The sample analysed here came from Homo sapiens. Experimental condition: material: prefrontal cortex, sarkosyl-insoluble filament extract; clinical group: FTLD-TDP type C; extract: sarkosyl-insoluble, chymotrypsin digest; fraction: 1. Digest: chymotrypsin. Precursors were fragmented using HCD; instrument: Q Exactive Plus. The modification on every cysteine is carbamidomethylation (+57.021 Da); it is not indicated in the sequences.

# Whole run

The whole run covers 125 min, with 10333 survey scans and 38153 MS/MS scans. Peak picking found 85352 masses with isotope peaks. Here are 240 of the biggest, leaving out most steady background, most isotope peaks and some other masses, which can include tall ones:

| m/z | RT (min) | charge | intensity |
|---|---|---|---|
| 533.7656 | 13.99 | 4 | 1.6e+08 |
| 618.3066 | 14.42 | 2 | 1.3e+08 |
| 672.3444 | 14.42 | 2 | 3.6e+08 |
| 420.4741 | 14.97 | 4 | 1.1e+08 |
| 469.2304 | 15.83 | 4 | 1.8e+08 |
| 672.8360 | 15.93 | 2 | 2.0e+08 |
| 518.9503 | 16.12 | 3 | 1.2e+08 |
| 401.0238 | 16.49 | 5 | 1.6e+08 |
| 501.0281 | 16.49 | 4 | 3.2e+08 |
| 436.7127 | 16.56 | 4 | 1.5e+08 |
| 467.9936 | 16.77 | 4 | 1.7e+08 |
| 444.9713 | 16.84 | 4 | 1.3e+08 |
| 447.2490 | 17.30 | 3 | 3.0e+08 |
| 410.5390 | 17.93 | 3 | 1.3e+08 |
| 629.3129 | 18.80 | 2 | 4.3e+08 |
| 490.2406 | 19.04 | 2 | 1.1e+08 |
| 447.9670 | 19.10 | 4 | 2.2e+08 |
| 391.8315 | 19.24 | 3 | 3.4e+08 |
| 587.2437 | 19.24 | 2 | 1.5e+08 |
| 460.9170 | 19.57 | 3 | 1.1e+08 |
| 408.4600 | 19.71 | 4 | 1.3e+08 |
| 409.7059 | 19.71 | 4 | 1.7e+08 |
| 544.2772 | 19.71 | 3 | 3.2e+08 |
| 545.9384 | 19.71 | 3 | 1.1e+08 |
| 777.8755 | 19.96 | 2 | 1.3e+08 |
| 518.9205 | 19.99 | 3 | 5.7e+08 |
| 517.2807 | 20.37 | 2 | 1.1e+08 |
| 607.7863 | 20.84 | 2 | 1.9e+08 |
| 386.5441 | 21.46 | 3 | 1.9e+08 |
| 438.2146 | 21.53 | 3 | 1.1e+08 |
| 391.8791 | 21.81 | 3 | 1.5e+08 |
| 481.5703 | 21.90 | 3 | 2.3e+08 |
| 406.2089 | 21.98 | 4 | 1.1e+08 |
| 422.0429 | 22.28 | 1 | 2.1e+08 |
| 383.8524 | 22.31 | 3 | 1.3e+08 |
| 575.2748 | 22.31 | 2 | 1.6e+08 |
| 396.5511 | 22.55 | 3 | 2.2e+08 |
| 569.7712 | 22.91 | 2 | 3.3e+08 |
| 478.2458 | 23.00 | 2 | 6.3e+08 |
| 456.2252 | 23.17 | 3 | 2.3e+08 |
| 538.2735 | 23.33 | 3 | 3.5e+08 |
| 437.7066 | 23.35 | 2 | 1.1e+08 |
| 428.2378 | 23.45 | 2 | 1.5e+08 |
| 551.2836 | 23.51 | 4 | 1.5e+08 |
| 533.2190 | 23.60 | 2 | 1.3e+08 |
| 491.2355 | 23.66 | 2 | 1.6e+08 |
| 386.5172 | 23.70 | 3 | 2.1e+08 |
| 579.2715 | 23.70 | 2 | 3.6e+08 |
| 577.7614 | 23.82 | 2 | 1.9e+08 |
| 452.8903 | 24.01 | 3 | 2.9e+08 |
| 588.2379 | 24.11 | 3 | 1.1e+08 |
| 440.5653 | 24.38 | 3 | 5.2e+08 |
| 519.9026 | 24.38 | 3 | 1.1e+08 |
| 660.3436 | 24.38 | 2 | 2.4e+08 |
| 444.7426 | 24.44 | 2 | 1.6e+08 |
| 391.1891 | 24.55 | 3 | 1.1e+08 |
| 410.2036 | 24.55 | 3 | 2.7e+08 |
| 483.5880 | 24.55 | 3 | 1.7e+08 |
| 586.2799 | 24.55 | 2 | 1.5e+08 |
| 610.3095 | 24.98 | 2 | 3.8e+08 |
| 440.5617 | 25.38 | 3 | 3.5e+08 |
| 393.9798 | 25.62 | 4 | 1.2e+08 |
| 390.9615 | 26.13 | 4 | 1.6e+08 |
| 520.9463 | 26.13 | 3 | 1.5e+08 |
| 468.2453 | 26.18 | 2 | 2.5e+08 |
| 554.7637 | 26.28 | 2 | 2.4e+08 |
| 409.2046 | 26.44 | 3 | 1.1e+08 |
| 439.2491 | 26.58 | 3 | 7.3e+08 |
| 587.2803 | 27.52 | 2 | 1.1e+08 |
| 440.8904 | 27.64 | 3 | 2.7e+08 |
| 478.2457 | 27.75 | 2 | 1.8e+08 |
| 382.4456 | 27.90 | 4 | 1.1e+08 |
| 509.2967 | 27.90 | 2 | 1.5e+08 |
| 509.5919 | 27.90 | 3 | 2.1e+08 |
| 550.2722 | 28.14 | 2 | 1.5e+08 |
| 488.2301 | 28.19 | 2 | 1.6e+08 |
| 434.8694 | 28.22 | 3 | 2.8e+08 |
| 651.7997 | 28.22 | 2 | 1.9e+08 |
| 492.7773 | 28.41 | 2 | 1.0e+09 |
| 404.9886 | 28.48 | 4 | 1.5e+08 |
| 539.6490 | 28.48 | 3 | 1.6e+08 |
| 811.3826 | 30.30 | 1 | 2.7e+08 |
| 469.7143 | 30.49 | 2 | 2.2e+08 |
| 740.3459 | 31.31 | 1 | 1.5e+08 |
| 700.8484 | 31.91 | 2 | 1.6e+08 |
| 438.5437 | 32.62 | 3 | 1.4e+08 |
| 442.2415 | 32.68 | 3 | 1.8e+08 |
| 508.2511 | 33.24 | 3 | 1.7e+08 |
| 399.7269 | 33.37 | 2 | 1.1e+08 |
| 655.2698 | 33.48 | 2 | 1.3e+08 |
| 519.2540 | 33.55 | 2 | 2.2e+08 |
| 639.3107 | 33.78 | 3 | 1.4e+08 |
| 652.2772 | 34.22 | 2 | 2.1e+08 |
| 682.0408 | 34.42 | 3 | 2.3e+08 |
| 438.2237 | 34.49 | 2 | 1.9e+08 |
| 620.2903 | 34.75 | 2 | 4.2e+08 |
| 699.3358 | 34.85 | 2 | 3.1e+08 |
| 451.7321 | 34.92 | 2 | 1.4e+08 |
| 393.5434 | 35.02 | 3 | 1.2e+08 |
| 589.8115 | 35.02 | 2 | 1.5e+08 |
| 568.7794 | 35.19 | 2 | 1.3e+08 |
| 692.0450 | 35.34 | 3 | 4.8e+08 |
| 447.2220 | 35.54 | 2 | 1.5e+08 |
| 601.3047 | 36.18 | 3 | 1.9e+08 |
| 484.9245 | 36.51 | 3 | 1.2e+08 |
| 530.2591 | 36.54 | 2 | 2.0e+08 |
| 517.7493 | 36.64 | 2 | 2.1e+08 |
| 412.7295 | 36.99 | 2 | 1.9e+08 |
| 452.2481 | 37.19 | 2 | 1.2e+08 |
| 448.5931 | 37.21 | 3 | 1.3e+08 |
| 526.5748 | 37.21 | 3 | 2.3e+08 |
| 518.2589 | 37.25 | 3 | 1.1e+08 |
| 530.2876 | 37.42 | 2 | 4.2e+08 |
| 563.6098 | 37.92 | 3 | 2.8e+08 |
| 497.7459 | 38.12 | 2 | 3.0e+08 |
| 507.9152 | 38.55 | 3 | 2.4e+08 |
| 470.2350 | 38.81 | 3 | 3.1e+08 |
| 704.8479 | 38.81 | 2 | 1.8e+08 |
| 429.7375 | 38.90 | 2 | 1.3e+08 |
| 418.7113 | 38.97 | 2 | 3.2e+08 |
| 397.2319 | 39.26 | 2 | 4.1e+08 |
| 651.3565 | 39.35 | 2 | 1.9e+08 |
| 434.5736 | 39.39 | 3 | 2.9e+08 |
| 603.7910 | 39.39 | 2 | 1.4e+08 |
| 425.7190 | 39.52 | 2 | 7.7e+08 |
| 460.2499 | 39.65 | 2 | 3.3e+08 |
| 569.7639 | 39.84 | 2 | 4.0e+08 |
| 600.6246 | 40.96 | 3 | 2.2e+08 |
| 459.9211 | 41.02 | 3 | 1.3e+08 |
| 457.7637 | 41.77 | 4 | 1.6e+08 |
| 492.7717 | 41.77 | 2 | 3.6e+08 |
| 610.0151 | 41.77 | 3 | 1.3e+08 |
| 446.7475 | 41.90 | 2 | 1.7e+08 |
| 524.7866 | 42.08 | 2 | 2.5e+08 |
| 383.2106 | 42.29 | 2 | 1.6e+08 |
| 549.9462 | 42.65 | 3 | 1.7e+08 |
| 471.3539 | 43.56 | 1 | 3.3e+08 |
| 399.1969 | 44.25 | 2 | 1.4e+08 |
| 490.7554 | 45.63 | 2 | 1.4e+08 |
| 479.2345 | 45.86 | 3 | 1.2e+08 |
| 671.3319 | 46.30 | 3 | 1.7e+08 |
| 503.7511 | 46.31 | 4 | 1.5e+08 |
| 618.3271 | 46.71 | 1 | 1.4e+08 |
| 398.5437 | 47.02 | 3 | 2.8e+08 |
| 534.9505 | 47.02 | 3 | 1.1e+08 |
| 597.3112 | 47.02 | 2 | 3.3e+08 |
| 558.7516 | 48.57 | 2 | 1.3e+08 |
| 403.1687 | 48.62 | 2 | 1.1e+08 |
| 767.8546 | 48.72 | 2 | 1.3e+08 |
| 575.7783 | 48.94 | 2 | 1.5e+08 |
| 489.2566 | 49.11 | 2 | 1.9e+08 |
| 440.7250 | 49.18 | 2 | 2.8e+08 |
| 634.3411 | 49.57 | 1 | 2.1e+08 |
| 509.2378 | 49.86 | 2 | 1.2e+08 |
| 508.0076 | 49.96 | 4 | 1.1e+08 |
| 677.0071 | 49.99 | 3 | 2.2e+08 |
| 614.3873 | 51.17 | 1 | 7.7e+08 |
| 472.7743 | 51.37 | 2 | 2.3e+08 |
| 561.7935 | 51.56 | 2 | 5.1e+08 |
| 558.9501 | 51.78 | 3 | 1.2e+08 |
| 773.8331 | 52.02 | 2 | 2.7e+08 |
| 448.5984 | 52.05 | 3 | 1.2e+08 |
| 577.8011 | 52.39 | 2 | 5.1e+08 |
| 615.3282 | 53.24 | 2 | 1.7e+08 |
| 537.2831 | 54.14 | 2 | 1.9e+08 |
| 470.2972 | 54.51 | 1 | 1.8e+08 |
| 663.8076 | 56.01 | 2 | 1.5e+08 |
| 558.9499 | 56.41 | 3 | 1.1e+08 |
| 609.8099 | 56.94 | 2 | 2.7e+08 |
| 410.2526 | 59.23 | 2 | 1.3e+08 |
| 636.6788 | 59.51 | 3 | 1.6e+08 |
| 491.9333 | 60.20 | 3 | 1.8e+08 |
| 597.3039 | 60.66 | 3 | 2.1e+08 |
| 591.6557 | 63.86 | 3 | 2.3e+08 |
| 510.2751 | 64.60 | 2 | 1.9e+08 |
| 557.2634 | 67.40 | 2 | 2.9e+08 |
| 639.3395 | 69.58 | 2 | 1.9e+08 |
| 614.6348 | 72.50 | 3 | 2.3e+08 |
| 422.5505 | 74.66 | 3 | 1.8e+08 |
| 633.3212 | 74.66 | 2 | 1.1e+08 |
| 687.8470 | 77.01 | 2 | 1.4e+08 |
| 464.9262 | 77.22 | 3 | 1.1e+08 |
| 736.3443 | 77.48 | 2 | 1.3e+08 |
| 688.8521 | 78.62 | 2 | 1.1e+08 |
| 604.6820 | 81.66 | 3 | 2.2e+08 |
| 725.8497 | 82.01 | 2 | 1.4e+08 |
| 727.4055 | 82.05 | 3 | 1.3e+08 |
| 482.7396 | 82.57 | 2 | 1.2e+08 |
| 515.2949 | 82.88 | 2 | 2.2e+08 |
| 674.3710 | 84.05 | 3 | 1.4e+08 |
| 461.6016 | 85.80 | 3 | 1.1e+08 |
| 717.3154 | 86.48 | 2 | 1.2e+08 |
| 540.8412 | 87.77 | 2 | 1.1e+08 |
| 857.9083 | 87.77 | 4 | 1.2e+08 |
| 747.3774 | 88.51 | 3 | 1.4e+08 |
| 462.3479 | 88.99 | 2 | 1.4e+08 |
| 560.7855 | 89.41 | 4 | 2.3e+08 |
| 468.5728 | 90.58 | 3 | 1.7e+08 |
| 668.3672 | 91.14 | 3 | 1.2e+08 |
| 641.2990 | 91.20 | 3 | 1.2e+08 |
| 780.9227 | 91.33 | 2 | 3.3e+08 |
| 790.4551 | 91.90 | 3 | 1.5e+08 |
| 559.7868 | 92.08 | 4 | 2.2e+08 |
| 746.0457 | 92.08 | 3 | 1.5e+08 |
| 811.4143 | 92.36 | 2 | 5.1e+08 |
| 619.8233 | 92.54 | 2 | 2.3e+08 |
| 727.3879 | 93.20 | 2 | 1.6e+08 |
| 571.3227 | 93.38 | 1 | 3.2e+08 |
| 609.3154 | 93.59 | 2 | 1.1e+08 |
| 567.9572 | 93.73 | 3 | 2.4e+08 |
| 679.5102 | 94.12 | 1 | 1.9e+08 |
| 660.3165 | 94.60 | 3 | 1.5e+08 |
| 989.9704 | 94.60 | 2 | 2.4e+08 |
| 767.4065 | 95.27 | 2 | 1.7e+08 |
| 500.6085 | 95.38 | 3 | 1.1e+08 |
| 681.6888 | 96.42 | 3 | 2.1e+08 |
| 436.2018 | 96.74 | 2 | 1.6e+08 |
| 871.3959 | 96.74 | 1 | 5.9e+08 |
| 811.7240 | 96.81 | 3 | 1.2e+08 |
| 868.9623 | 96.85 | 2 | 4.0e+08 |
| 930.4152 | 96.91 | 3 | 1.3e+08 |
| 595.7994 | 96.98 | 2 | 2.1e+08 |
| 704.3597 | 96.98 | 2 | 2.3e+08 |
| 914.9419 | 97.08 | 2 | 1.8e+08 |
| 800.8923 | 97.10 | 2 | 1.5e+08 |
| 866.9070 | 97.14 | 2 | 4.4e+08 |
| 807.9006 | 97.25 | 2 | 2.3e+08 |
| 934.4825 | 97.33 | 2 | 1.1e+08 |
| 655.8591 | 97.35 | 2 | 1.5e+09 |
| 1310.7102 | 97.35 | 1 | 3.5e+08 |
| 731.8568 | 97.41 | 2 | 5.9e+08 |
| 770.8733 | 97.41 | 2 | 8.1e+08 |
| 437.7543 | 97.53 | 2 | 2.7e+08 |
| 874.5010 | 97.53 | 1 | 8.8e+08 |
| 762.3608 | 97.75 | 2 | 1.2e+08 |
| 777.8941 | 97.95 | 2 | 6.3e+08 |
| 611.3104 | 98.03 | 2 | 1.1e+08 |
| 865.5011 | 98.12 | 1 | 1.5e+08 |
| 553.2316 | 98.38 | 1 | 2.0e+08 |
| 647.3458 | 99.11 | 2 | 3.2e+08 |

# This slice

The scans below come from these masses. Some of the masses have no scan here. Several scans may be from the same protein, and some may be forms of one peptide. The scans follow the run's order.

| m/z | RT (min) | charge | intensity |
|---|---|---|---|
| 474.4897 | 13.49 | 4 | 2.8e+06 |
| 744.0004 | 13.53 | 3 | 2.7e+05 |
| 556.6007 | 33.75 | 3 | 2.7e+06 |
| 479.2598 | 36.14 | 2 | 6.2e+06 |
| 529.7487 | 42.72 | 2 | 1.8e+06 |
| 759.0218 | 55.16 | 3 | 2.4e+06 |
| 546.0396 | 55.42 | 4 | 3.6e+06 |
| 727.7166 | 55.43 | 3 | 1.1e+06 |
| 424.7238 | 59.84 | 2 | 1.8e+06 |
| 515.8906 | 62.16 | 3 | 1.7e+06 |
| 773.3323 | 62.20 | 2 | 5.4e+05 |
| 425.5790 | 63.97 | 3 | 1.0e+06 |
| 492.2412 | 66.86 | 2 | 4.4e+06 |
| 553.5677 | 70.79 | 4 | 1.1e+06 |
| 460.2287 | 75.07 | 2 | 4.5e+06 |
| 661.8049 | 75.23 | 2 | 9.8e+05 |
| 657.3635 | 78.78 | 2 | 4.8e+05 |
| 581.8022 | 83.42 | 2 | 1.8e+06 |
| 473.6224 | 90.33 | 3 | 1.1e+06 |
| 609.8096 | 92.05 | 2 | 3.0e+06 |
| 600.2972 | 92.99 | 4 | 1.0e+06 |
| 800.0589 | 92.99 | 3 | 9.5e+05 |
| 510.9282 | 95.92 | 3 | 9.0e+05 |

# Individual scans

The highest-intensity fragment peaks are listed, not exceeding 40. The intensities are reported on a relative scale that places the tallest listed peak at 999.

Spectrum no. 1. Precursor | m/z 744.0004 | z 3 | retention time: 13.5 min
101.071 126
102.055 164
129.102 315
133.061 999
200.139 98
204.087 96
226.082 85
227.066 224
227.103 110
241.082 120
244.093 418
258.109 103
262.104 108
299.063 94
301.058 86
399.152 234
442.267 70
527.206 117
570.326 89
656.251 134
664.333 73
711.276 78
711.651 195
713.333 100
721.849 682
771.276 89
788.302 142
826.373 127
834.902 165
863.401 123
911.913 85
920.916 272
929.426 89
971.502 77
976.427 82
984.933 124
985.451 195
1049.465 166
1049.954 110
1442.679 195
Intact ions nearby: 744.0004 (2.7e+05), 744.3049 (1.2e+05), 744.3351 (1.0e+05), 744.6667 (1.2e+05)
Explained peaks:
mz,ion
133.06,y1 +N
262.10,y2 +E
788.30,y7
200.14,b2 +AK
442.27,b4 +EL
570.33,b5 +Q
971.50,b9
664.33,b12++ +NQN
1442.68,b13 +D
721.85,b13++
834.90,b15++ +PE
863.40,b16++ +G
920.92,b17++ +D
984.93,b18++ +Q
1049.47,b19++ +E
244.09,y2-H2O
771.28,y7-NH3
713.33,b13-NH3++
826.37,b15-NH3++
911.91,b17-H2O++
976.43,b18-NH3++
227.10,int. PE
258.11,int. QE
399.15,int. DPEG
527.21,int. PEGDQ
656.25,int. PEGDQE
101.07,Imm-Q
102.06,Imm-E
Putative IDs:
1. AKELQGKTDNQNDPEGDQEN, confident, 99%

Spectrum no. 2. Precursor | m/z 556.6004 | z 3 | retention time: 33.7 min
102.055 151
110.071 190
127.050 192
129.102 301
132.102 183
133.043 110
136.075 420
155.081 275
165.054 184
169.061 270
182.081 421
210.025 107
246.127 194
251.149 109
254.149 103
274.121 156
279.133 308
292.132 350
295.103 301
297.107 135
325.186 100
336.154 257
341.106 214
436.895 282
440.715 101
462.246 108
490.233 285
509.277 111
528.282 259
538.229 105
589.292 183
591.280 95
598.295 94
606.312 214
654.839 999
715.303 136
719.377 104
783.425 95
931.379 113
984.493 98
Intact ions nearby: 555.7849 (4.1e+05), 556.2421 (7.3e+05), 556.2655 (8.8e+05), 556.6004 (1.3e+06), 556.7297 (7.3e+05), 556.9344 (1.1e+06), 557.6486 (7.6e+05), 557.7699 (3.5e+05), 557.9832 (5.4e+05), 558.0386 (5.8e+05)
Explained peaks:
mz,ion
132.10,y1 +L
292.13,y2 +C
490.23,y4 +PT
591.28,y5 +T
719.38,y6 +K
984.49,y8 +HQ
606.31,y11++ +GVA
654.84,y12++ +P
274.12,y2-H2O
169.06,b2-H2O
341.11,b4-H2O
102.06,a1
155.08,int. PG
254.15,int. PGV
325.19,int. PGVA
462.25,int. PGVAH
110.07,Imm-H
133.04,Imm-C(cam)
Putative IDs:
1. EGGDPGVAHQKTPTCL as its M+1 isotope, confident, 99%

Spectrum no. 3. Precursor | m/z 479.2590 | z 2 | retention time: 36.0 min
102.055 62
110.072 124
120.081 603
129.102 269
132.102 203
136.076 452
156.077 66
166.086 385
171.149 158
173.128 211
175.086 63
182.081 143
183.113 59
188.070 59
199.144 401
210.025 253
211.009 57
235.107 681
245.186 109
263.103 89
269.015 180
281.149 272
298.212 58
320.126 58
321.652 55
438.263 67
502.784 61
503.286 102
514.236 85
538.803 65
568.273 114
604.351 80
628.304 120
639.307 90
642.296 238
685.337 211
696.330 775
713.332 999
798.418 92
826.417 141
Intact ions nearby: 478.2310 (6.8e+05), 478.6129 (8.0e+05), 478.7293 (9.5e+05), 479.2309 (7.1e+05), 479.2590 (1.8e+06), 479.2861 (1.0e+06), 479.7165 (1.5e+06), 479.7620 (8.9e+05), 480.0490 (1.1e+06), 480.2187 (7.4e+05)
Explained peaks:
mz,ion
132.10,y1 +L
245.19,y2 +I
514.24,b4
642.30,b6 +GA
321.65,b6++
713.33,b7 +A
826.42,b8 +I
298.21,y3-H2O
685.34,a7
798.42,a8
Putative IDs:
1. QRNDGAAIL, likely, 80%

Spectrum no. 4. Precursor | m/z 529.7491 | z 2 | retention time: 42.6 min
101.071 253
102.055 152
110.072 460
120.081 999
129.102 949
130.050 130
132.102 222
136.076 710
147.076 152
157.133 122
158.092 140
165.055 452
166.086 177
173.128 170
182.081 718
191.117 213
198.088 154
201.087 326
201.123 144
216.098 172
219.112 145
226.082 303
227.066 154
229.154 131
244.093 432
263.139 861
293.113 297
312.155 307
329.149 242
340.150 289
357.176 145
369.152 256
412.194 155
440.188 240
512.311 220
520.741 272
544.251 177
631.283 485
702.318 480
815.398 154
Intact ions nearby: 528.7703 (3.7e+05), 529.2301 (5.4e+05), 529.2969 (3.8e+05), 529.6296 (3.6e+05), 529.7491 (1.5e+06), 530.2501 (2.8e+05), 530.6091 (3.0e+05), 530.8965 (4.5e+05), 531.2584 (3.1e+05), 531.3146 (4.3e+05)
Explained peaks:
mz,ion
166.09,y1 +F
263.14,y2 +P
544.25,y5 +GSH
631.28,y6 +S
702.32,y7 +A
815.40,y8 +I
244.09,b2 +QD
357.18,b3 +I
226.08,b2-H2O
227.07,b2-NH3
340.15,b3-NH3
101.07,a1
216.10,a2
520.74,parent-H2O++
369.15,int. SGSH
110.07,Imm-H
120.08,Imm-F
Putative IDs:
1. QDIASGSHPF, confident, 99%

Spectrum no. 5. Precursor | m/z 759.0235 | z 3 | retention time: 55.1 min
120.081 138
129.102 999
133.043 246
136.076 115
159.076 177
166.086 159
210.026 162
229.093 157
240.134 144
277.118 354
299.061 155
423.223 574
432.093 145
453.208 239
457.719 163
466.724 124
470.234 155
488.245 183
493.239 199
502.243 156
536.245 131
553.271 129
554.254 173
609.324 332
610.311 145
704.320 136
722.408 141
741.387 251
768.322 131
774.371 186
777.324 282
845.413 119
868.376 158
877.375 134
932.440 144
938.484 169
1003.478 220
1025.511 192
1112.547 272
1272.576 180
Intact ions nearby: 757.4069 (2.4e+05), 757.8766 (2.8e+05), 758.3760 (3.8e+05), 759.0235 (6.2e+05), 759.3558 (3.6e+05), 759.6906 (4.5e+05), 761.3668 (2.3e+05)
Explained peaks:
mz,ion
166.09,y1 +F
423.22,y3 +KE
609.32,y5 +SV
722.41,y6 +I
938.48,y8 +SE
1025.51,y9 +S
1112.55,y10 +S
1272.58,y11 +C
774.37,b7
845.41,b8 +A
932.44,b9 +S
466.72,b9++
1003.48,b10 +A
502.24,b10++
777.32,b15++
877.38,b17++ +IS
277.12,y2-H2O
457.72,b9-H2O++
493.24,b10-H2O++
768.32,b15-H2O++
868.38,b17-H2O++
159.08,int. AS
120.08,Imm-F
133.04,Imm-C(cam)
Putative IDs:
1. (+42.01)-SARKSSDASACSSSEISVKEF, confident, 99%

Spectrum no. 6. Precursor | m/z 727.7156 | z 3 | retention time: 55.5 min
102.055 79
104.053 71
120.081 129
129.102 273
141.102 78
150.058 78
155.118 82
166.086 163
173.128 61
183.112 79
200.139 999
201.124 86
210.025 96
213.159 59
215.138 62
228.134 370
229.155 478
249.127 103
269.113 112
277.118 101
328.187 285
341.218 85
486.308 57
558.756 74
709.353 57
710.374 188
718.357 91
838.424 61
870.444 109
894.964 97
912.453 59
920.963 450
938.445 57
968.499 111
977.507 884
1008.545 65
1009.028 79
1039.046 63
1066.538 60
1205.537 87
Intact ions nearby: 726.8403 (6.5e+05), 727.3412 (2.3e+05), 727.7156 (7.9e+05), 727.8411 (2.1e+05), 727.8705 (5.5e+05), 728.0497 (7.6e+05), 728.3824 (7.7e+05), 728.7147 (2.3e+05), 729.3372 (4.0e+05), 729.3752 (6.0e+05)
Explained peaks:
mz,ion
166.09,y1 +F
938.45,y8
1066.54,y9 +K
870.44,y15++
920.96,y16++ +T
977.51,y17++ +L
228.13,b2 +NI
341.22,b3 +L
277.12,y2-H2O
912.45,y16-NH3++
968.50,y17-H2O++
200.14,a2
215.14,int. LT
102.06,Imm-E
104.05,Imm-M
120.08,Imm-F
Putative IDs:
1. NILTNSEKSKKAREGVMEF, probable, 90%

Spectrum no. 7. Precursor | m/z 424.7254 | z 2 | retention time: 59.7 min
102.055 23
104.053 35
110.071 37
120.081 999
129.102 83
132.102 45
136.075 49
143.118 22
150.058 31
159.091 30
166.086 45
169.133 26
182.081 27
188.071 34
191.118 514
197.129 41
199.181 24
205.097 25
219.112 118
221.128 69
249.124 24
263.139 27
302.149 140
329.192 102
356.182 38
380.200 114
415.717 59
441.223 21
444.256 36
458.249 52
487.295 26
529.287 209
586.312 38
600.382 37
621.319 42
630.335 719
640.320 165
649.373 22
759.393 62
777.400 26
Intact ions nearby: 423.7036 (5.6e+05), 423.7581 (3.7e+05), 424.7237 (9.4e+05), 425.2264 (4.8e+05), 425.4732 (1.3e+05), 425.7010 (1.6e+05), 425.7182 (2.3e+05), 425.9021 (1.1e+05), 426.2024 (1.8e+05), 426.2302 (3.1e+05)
Explained peaks:
mz,ion
205.10,y1 +W
302.15,y2 +P
458.25,y3 +R
529.29,y4 +A
630.34,y5 +T
777.40,y6 +F
219.11,b2 +AF
441.22,y3-NH3
759.39,y6-H2O
380.20,y6-H2O++
191.12,a2
415.72,parent-H2O++
221.13,int. FT-CO
249.12,int. FT
329.19,int. TAR
120.08,Imm-F
159.09,Imm-W
Putative IDs:
1. AFTARPW, confident, 99%

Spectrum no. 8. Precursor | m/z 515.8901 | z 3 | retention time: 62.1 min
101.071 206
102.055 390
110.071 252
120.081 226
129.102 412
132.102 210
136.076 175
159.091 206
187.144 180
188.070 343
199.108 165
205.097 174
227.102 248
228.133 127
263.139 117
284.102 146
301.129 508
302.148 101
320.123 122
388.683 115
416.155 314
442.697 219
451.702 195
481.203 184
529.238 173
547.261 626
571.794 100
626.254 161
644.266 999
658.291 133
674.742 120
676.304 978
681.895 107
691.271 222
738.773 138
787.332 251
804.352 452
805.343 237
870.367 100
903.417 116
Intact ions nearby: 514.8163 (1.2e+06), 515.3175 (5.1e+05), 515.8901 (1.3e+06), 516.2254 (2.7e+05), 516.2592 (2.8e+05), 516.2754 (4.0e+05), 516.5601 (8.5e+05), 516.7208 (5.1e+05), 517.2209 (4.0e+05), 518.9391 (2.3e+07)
Explained peaks:
mz,ion
205.10,y1 +W
320.12,y2 +D
547.26,y4 +AR
676.30,y5 +E
805.34,y6 +E
451.70,y7++ +P
301.13,b2 +YH
416.16,b3 +D
529.24,b4 +L
644.27,b5 +D
870.37,b7 +PE
658.29,y5-H2O
787.33,y6-H2O
442.70,y7-H2O++
626.25,b5-H2O
199.11,int. PE-CO
227.10,int. PE
481.20,int. HDLD
102.06,Imm-E
110.07,Imm-H
136.08,Imm-Y
159.09,Imm-W
Putative IDs:
1. YHDLDPEEARDW, confident, 99%

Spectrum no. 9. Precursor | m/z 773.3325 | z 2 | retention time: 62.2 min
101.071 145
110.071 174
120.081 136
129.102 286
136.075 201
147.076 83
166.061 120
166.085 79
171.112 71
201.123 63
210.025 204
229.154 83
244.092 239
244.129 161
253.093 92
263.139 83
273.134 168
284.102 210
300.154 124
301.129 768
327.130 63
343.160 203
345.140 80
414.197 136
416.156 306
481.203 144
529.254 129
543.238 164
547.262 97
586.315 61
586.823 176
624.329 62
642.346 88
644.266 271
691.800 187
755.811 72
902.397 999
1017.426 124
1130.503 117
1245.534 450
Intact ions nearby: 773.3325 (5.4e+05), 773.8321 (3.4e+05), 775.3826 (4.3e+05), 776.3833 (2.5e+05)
The same neutral mass as scan 8, in a different charge state and at about the same time. The peaks in common include that scan's b2, b3, b5 and y4.
Explained peaks:
mz,ion
547.26,y4
902.40,y7 +PEE
1017.43,y8 +D
1130.50,y9 +L
1245.53,y10 +D
691.80,y11++ +H
301.13,b2 +YH
416.16,b3 +D
644.27,b5 +LD
529.25,y4-H2O
273.13,a2
253.09,int. HD
481.20,int. HDLD
110.07,Imm-H
136.08,Imm-Y
Putative IDs:
1. YHDLDPEEARDW, confident, 99%

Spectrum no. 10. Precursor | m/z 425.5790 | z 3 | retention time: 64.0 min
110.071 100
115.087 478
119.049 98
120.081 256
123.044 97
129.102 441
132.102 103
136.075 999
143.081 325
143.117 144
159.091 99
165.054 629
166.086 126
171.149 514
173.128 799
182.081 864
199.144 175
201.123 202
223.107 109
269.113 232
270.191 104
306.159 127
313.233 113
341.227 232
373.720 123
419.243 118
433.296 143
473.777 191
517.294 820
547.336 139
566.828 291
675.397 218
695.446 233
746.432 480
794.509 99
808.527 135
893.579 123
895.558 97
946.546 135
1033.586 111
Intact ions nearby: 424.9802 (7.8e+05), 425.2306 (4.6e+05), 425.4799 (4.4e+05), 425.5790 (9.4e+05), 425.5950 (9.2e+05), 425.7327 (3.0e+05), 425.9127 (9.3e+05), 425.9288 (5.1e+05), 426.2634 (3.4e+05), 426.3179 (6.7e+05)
Explained peaks:
mz,ion
306.16,y2 +RM
419.24,y3 +I
547.34,y4 +K
675.40,y5 +Q
746.43,y6 +A
373.72,y6++
946.55,y8 +SI
473.78,y8++
1033.59,y9 +S
517.29,y9++
566.83,y10++ +V
143.08,b2 +AA
115.09,a2
Putative IDs:
1. AAVSSIAQKIRM, confident, 99%

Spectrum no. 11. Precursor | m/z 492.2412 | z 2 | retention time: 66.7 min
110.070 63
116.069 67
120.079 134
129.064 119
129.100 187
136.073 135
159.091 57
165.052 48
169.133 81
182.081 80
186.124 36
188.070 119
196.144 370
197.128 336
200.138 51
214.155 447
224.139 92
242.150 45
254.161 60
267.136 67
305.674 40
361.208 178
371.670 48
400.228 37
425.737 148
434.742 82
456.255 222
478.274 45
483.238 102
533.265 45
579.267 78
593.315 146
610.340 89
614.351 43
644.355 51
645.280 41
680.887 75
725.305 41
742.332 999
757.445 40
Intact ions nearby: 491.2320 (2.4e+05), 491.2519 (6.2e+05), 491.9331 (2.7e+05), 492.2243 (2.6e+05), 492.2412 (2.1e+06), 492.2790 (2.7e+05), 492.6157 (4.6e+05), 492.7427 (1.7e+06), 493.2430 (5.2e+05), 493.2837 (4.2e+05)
Explained peaks:
mz,ion
182.08,y1 +Y
645.28,y4 +RFC
742.33,y5 +P
371.67,y5++
242.15,b2 +QI
725.31,y5-NH3
224.14,b2-H2O
478.27,b4-NH3
214.16,a2
483.24,parent-H2O++
254.16,int. PR
120.08,Imm-F
136.07,Imm-Y
Putative IDs:
1. QIPRFCY, probable, 95%

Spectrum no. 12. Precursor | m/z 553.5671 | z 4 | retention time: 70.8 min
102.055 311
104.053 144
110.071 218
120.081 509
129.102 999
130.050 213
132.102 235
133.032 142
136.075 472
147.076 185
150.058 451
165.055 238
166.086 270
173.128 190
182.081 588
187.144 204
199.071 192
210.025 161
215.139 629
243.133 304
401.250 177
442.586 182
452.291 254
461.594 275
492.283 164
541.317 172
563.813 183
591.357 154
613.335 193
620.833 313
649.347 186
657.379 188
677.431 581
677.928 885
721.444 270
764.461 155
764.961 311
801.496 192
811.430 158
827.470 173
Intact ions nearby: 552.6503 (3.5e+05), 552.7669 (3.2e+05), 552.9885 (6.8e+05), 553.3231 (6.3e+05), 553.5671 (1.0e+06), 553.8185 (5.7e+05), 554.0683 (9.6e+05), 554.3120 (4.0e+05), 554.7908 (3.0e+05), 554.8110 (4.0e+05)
Explained peaks:
mz,ion
150.06,y1 +M
492.28,y4 +KTI
591.36,y5 +V
801.50,y7 +PL
401.25,y7++
243.13,b2 +LE
563.81,b10++
620.83,b11++ +N
215.14,a2
102.06,Imm-E
104.05,Imm-M
Putative IDs:
1. LEGKRAVEDKNIGPLVKTIM, probable, 90%

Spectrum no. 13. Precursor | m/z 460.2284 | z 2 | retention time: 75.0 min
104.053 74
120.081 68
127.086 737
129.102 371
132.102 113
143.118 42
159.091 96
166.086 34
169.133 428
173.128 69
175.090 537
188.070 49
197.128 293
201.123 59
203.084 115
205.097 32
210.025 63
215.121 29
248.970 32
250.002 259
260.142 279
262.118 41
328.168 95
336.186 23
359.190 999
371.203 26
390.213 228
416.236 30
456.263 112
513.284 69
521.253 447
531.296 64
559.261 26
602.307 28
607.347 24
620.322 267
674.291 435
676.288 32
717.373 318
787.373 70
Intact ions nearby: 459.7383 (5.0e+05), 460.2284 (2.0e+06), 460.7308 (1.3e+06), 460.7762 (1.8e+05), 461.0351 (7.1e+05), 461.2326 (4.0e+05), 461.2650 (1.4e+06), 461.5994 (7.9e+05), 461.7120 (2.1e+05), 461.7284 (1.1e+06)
Explained peaks:
mz,ion
205.10,y1 +W
262.12,y2 +G
390.21,y3 +K
521.25,y4 +M
620.32,y5 +V
717.37,y6 +P
359.19,y6++
203.08,b2 +AM
175.09,a2
169.13,int. PV-CO
197.13,int. PV
260.14,int. MK
328.17,int. MPV
456.26,int. PVMK
513.28,int. PVMKG
104.05,Imm-M
159.09,Imm-W
Putative IDs:
1. AMPVMKGW, confident, 99%

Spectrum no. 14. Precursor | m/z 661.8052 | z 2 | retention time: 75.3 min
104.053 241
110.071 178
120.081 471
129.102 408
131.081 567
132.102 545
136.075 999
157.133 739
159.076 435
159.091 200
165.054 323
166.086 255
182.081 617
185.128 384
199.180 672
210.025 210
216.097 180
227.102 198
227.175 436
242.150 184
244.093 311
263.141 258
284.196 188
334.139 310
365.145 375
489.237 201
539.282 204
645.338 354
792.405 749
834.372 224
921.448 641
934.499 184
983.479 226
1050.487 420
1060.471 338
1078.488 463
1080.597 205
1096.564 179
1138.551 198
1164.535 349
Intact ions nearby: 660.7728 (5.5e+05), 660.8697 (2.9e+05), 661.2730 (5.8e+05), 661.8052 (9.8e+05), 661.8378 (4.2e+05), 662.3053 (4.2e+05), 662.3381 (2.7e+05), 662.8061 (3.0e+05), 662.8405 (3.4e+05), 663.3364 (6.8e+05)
Explained peaks:
mz,ion
132.10,y1 +L
263.14,y2 +M
489.24,y4 +PE
645.34,y5 +R
792.41,y6 +F
921.45,y7 +E
1050.49,y8 +E
1164.54,y9 +N
159.08,b2 +SA
834.37,b7
1060.47,b9 +PE
131.08,a2
104.05,Imm-M
120.08,Imm-F
Putative IDs:
1. SANEEFRPEML, confident, 99%

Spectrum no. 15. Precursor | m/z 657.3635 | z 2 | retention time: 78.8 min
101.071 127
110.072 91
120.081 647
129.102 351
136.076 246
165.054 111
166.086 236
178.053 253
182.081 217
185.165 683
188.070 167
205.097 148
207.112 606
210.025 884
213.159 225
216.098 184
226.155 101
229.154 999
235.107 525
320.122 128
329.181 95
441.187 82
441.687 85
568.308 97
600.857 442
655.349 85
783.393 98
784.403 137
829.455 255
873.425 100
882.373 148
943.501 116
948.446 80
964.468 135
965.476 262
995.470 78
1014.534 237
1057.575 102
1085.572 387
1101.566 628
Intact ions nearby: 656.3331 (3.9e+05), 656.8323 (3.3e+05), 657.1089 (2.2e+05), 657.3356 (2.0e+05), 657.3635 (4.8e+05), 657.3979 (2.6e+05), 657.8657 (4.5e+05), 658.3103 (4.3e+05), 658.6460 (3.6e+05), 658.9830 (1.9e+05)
Explained peaks:
mz,ion
229.15,y2 +PL
829.46,y7
943.50,y8 +N
1101.57,y10 +GT
213.16,b2 +LV
1014.53,b9
1085.57,b10 +A
185.17,a2
1057.58,a10
120.08,Imm-F
Putative IDs:
1. LVGTNPRFEAPL, probable, 90%

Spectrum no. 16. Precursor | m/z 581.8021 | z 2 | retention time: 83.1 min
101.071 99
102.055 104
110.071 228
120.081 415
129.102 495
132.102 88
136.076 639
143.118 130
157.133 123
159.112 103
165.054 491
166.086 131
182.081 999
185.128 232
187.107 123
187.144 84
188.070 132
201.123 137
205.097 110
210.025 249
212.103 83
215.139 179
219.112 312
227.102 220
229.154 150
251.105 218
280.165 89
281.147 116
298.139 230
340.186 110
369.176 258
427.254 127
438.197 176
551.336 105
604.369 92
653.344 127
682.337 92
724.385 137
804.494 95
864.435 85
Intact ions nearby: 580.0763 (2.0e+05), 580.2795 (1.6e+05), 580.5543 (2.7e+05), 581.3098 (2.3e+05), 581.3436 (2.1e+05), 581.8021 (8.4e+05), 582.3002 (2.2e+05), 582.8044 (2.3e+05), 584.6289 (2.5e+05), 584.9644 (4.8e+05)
Explained peaks:
mz,ion
182.08,y1 +Y
281.15,y2 +V
185.13,b2 +IA
427.25,b4 +LE
653.34,b6 +PE
724.39,b7 +A
864.44,b9-H2O
157.13,a2
298.14,int. PEA
340.19,int. LEP
369.18,int. PEAA
102.06,Imm-E
136.08,Imm-Y
Putative IDs:
1. IALEPEAASVY, confident, 99%

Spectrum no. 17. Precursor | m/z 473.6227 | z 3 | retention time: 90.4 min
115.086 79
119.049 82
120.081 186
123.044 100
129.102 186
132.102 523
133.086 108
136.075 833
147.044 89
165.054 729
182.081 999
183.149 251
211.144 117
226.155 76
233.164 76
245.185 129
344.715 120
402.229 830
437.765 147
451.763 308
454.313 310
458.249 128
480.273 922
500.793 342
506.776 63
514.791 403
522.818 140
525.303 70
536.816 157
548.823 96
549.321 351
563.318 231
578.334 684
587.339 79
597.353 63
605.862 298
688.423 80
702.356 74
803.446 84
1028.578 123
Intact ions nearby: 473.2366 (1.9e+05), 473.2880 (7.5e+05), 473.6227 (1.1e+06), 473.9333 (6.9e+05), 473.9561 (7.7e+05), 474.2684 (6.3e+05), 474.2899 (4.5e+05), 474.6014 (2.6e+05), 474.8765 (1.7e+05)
Explained peaks:
mz,ion
132.10,y1 +L
245.19,y2 +I
454.31,b4
688.42,b6 +PH
344.72,b6++
803.45,b7 +D
402.23,b7++
451.76,b8++ +V
480.27,b9++ +G
536.82,b10++ +L
587.34,b11++ +T
120.08,b2-NH3++
578.33,b11-H2O++
Putative IDs:
1. RVVVPHDVGLTIL as its M+1 isotope, confident, 99%

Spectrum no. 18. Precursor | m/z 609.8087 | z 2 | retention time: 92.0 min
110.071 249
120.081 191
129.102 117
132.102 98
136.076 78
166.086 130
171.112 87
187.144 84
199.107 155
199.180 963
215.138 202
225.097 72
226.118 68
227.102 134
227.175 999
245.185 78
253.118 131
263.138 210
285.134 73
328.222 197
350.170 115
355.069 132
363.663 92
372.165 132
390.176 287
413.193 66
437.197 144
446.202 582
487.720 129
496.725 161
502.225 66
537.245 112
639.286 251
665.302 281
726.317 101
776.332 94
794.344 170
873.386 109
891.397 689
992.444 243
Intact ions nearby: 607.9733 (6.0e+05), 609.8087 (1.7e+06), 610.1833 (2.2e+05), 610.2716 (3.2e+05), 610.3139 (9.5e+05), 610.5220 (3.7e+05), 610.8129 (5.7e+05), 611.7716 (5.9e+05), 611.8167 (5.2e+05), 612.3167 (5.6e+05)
Explained peaks:
mz,ion
166.09,y1 +F
253.12,y2 +S
390.18,y3 +H
537.25,y4 +F
665.30,y6 +GA
794.34,y7 +E
891.40,y8 +P
446.20,y8++
992.44,y9 +T
496.73,y9++
227.18,b2 +LL
328.22,b3 +T
372.17,y3-H2O
776.33,y7-H2O
873.39,y8-H2O
437.20,y8-H2O++
487.72,y9-H2O++
199.18,a2
171.11,int. TP-CO
187.14,int. LT-CO
199.11,int. TP
215.14,int. LT
225.10,int. HS
227.10,int. PE
285.13,int. FH
413.19,int. GAFH
502.23,int. PEGAF
639.29,int. PEGAFH
110.07,Imm-H
120.08,Imm-F
Putative IDs:
1. LLTPEGAFHSF, confident, 99%

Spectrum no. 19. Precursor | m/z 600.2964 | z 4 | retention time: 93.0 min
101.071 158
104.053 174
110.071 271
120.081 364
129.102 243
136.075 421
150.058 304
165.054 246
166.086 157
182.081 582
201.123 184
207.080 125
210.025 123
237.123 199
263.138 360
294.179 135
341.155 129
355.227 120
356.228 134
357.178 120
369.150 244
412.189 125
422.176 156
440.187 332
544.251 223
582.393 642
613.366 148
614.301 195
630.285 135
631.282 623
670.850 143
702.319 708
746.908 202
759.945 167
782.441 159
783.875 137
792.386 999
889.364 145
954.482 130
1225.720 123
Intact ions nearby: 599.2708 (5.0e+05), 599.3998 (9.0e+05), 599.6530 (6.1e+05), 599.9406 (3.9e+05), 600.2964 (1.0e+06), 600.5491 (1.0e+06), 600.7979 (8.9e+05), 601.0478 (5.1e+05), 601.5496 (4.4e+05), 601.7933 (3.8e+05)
Relative to scan 4, the neutral mass is about 1339.67 Da heavier. Recurring here: that scan's y1, y2, y5, y6 and y7.
Explained peaks:
mz,ion
166.09,y1 +F
263.14,y2 +P
544.25,y5 +GSH
631.28,y6 +S
702.32,y7 +A
630.29,b5
889.36,b8 +GDS
614.30,b11++ +PKI
670.85,b12++ +L
792.39,b14++ +QD
783.88,b14-NH3++
237.12,a2
357.18,int. LQD
369.15,int. SGSH
101.07,Imm-Q
110.07,Imm-H
120.08,Imm-F
136.08,Imm-Y
Putative IDs:
1. TYDHLGDSPKILQDIASGSHPF, probable, 90%

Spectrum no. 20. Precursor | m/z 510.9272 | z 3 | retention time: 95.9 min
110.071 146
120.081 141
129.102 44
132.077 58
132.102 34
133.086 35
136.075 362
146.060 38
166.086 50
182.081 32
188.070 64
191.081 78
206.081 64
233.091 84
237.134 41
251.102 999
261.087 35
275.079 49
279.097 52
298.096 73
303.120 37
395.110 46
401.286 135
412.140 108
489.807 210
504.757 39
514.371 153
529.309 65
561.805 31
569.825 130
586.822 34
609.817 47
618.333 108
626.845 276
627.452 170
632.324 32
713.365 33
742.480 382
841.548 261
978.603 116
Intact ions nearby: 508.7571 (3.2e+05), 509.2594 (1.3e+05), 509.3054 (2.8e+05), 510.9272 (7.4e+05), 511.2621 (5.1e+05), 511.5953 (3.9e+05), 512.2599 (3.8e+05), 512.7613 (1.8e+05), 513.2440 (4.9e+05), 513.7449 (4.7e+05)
Explained peaks:
mz,ion
132.10,y1 +L
401.29,y3 +RL
514.37,y4 +I
627.45,y5 +L
742.48,y6 +D
841.55,y7 +V
978.60,y8 +H
489.81,y8++
569.83,y9++ +C
626.85,y10++ +N
279.10,b2 +DY
618.33,y10-NH3++
261.09,b2-H2O
251.10,a2
237.13,int. HV
275.08,int. NC
298.10,int. CH
412.14,int. NCH
110.07,Imm-H
136.08,Imm-Y
Putative IDs:
1. DYNCHVDLIRLL, confident, 99%

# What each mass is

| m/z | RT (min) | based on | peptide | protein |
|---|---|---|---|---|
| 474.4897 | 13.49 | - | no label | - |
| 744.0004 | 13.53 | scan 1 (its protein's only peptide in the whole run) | AKELQGKTDNQNDPEGDQEN | GPRASP1 (rests on one peptide) |
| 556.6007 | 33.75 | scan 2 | EGGDPGVAHQKTPTCL as its M+1 isotope | HSPA12B |
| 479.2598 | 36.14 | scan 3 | QRNDGAAIL (uncertain) | NDUFS1, if the peptide is right |
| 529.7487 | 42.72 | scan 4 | QDIASGSHPF | NDUFS1 |
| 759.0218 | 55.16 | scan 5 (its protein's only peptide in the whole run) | (+42.01)-SARKSSDASACSSSEISVKEF | PRKACB (rests on one peptide) |
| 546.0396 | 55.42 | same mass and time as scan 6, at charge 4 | NILTNSEKSKKAREGVMEF | NDUFS1 |
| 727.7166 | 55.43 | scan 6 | NILTNSEKSKKAREGVMEF | NDUFS1 |
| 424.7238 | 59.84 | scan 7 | AFTARPW | NDUFS1 |
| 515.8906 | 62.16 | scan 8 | YHDLDPEEARDW | HSPA12B |
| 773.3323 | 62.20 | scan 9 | YHDLDPEEARDW | HSPA12B |
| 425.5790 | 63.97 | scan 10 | AAVSSIAQKIRM | NDUFS1 |
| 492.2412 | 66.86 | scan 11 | QIPRFCY | NDUFS1 |
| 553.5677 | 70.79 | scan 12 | LEGKRAVEDKNIGPLVKTIM | NDUFS1 |
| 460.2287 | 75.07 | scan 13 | AMPVMKGW | NDUFS1 |
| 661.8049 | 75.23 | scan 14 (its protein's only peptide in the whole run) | SANEEFRPEML | HSD11B1 (rests on one peptide) |
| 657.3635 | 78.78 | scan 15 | LVGTNPRFEAPL | NDUFS1 |
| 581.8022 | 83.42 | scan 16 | IALEPEAASVY | HSPA12B |
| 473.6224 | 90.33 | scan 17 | RVVVPHDVGLTIL as its M+1 isotope | HSPA12B |
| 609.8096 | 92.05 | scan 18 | LLTPEGAFHSF | HSPA12B |
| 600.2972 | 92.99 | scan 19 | TYDHLGDSPKILQDIASGSHPF | NDUFS1 |
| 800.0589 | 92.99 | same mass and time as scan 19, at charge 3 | TYDHLGDSPKILQDIASGSHPF | NDUFS1 |
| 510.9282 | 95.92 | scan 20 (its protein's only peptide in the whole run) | DYNCHVDLIRLL | SART3 (rests on one peptide) |

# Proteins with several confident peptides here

- Scans 2, 8, 9, 16, 17 and 18: 5 peptides of Heat shock 70 kDa protein 12B (HSPA12B, Q96MM6). These scans cover residues 92-118, 126-137, 239-249 and 509-521 of its 686 residues.
- Scans 4, 6, 7, 10, 11, 12, 13, 15 and 19: 9 peptides of NADH-ubiquinone oxidoreductase 75 kDa subunit, mitochondrial (NDUFS1, P28331). These scans cover residues 59-65, 93-119, 154-173, 237-243, 402-413, 441-462 and 491-502 of its 727 residues. Scan 3 may belong here too.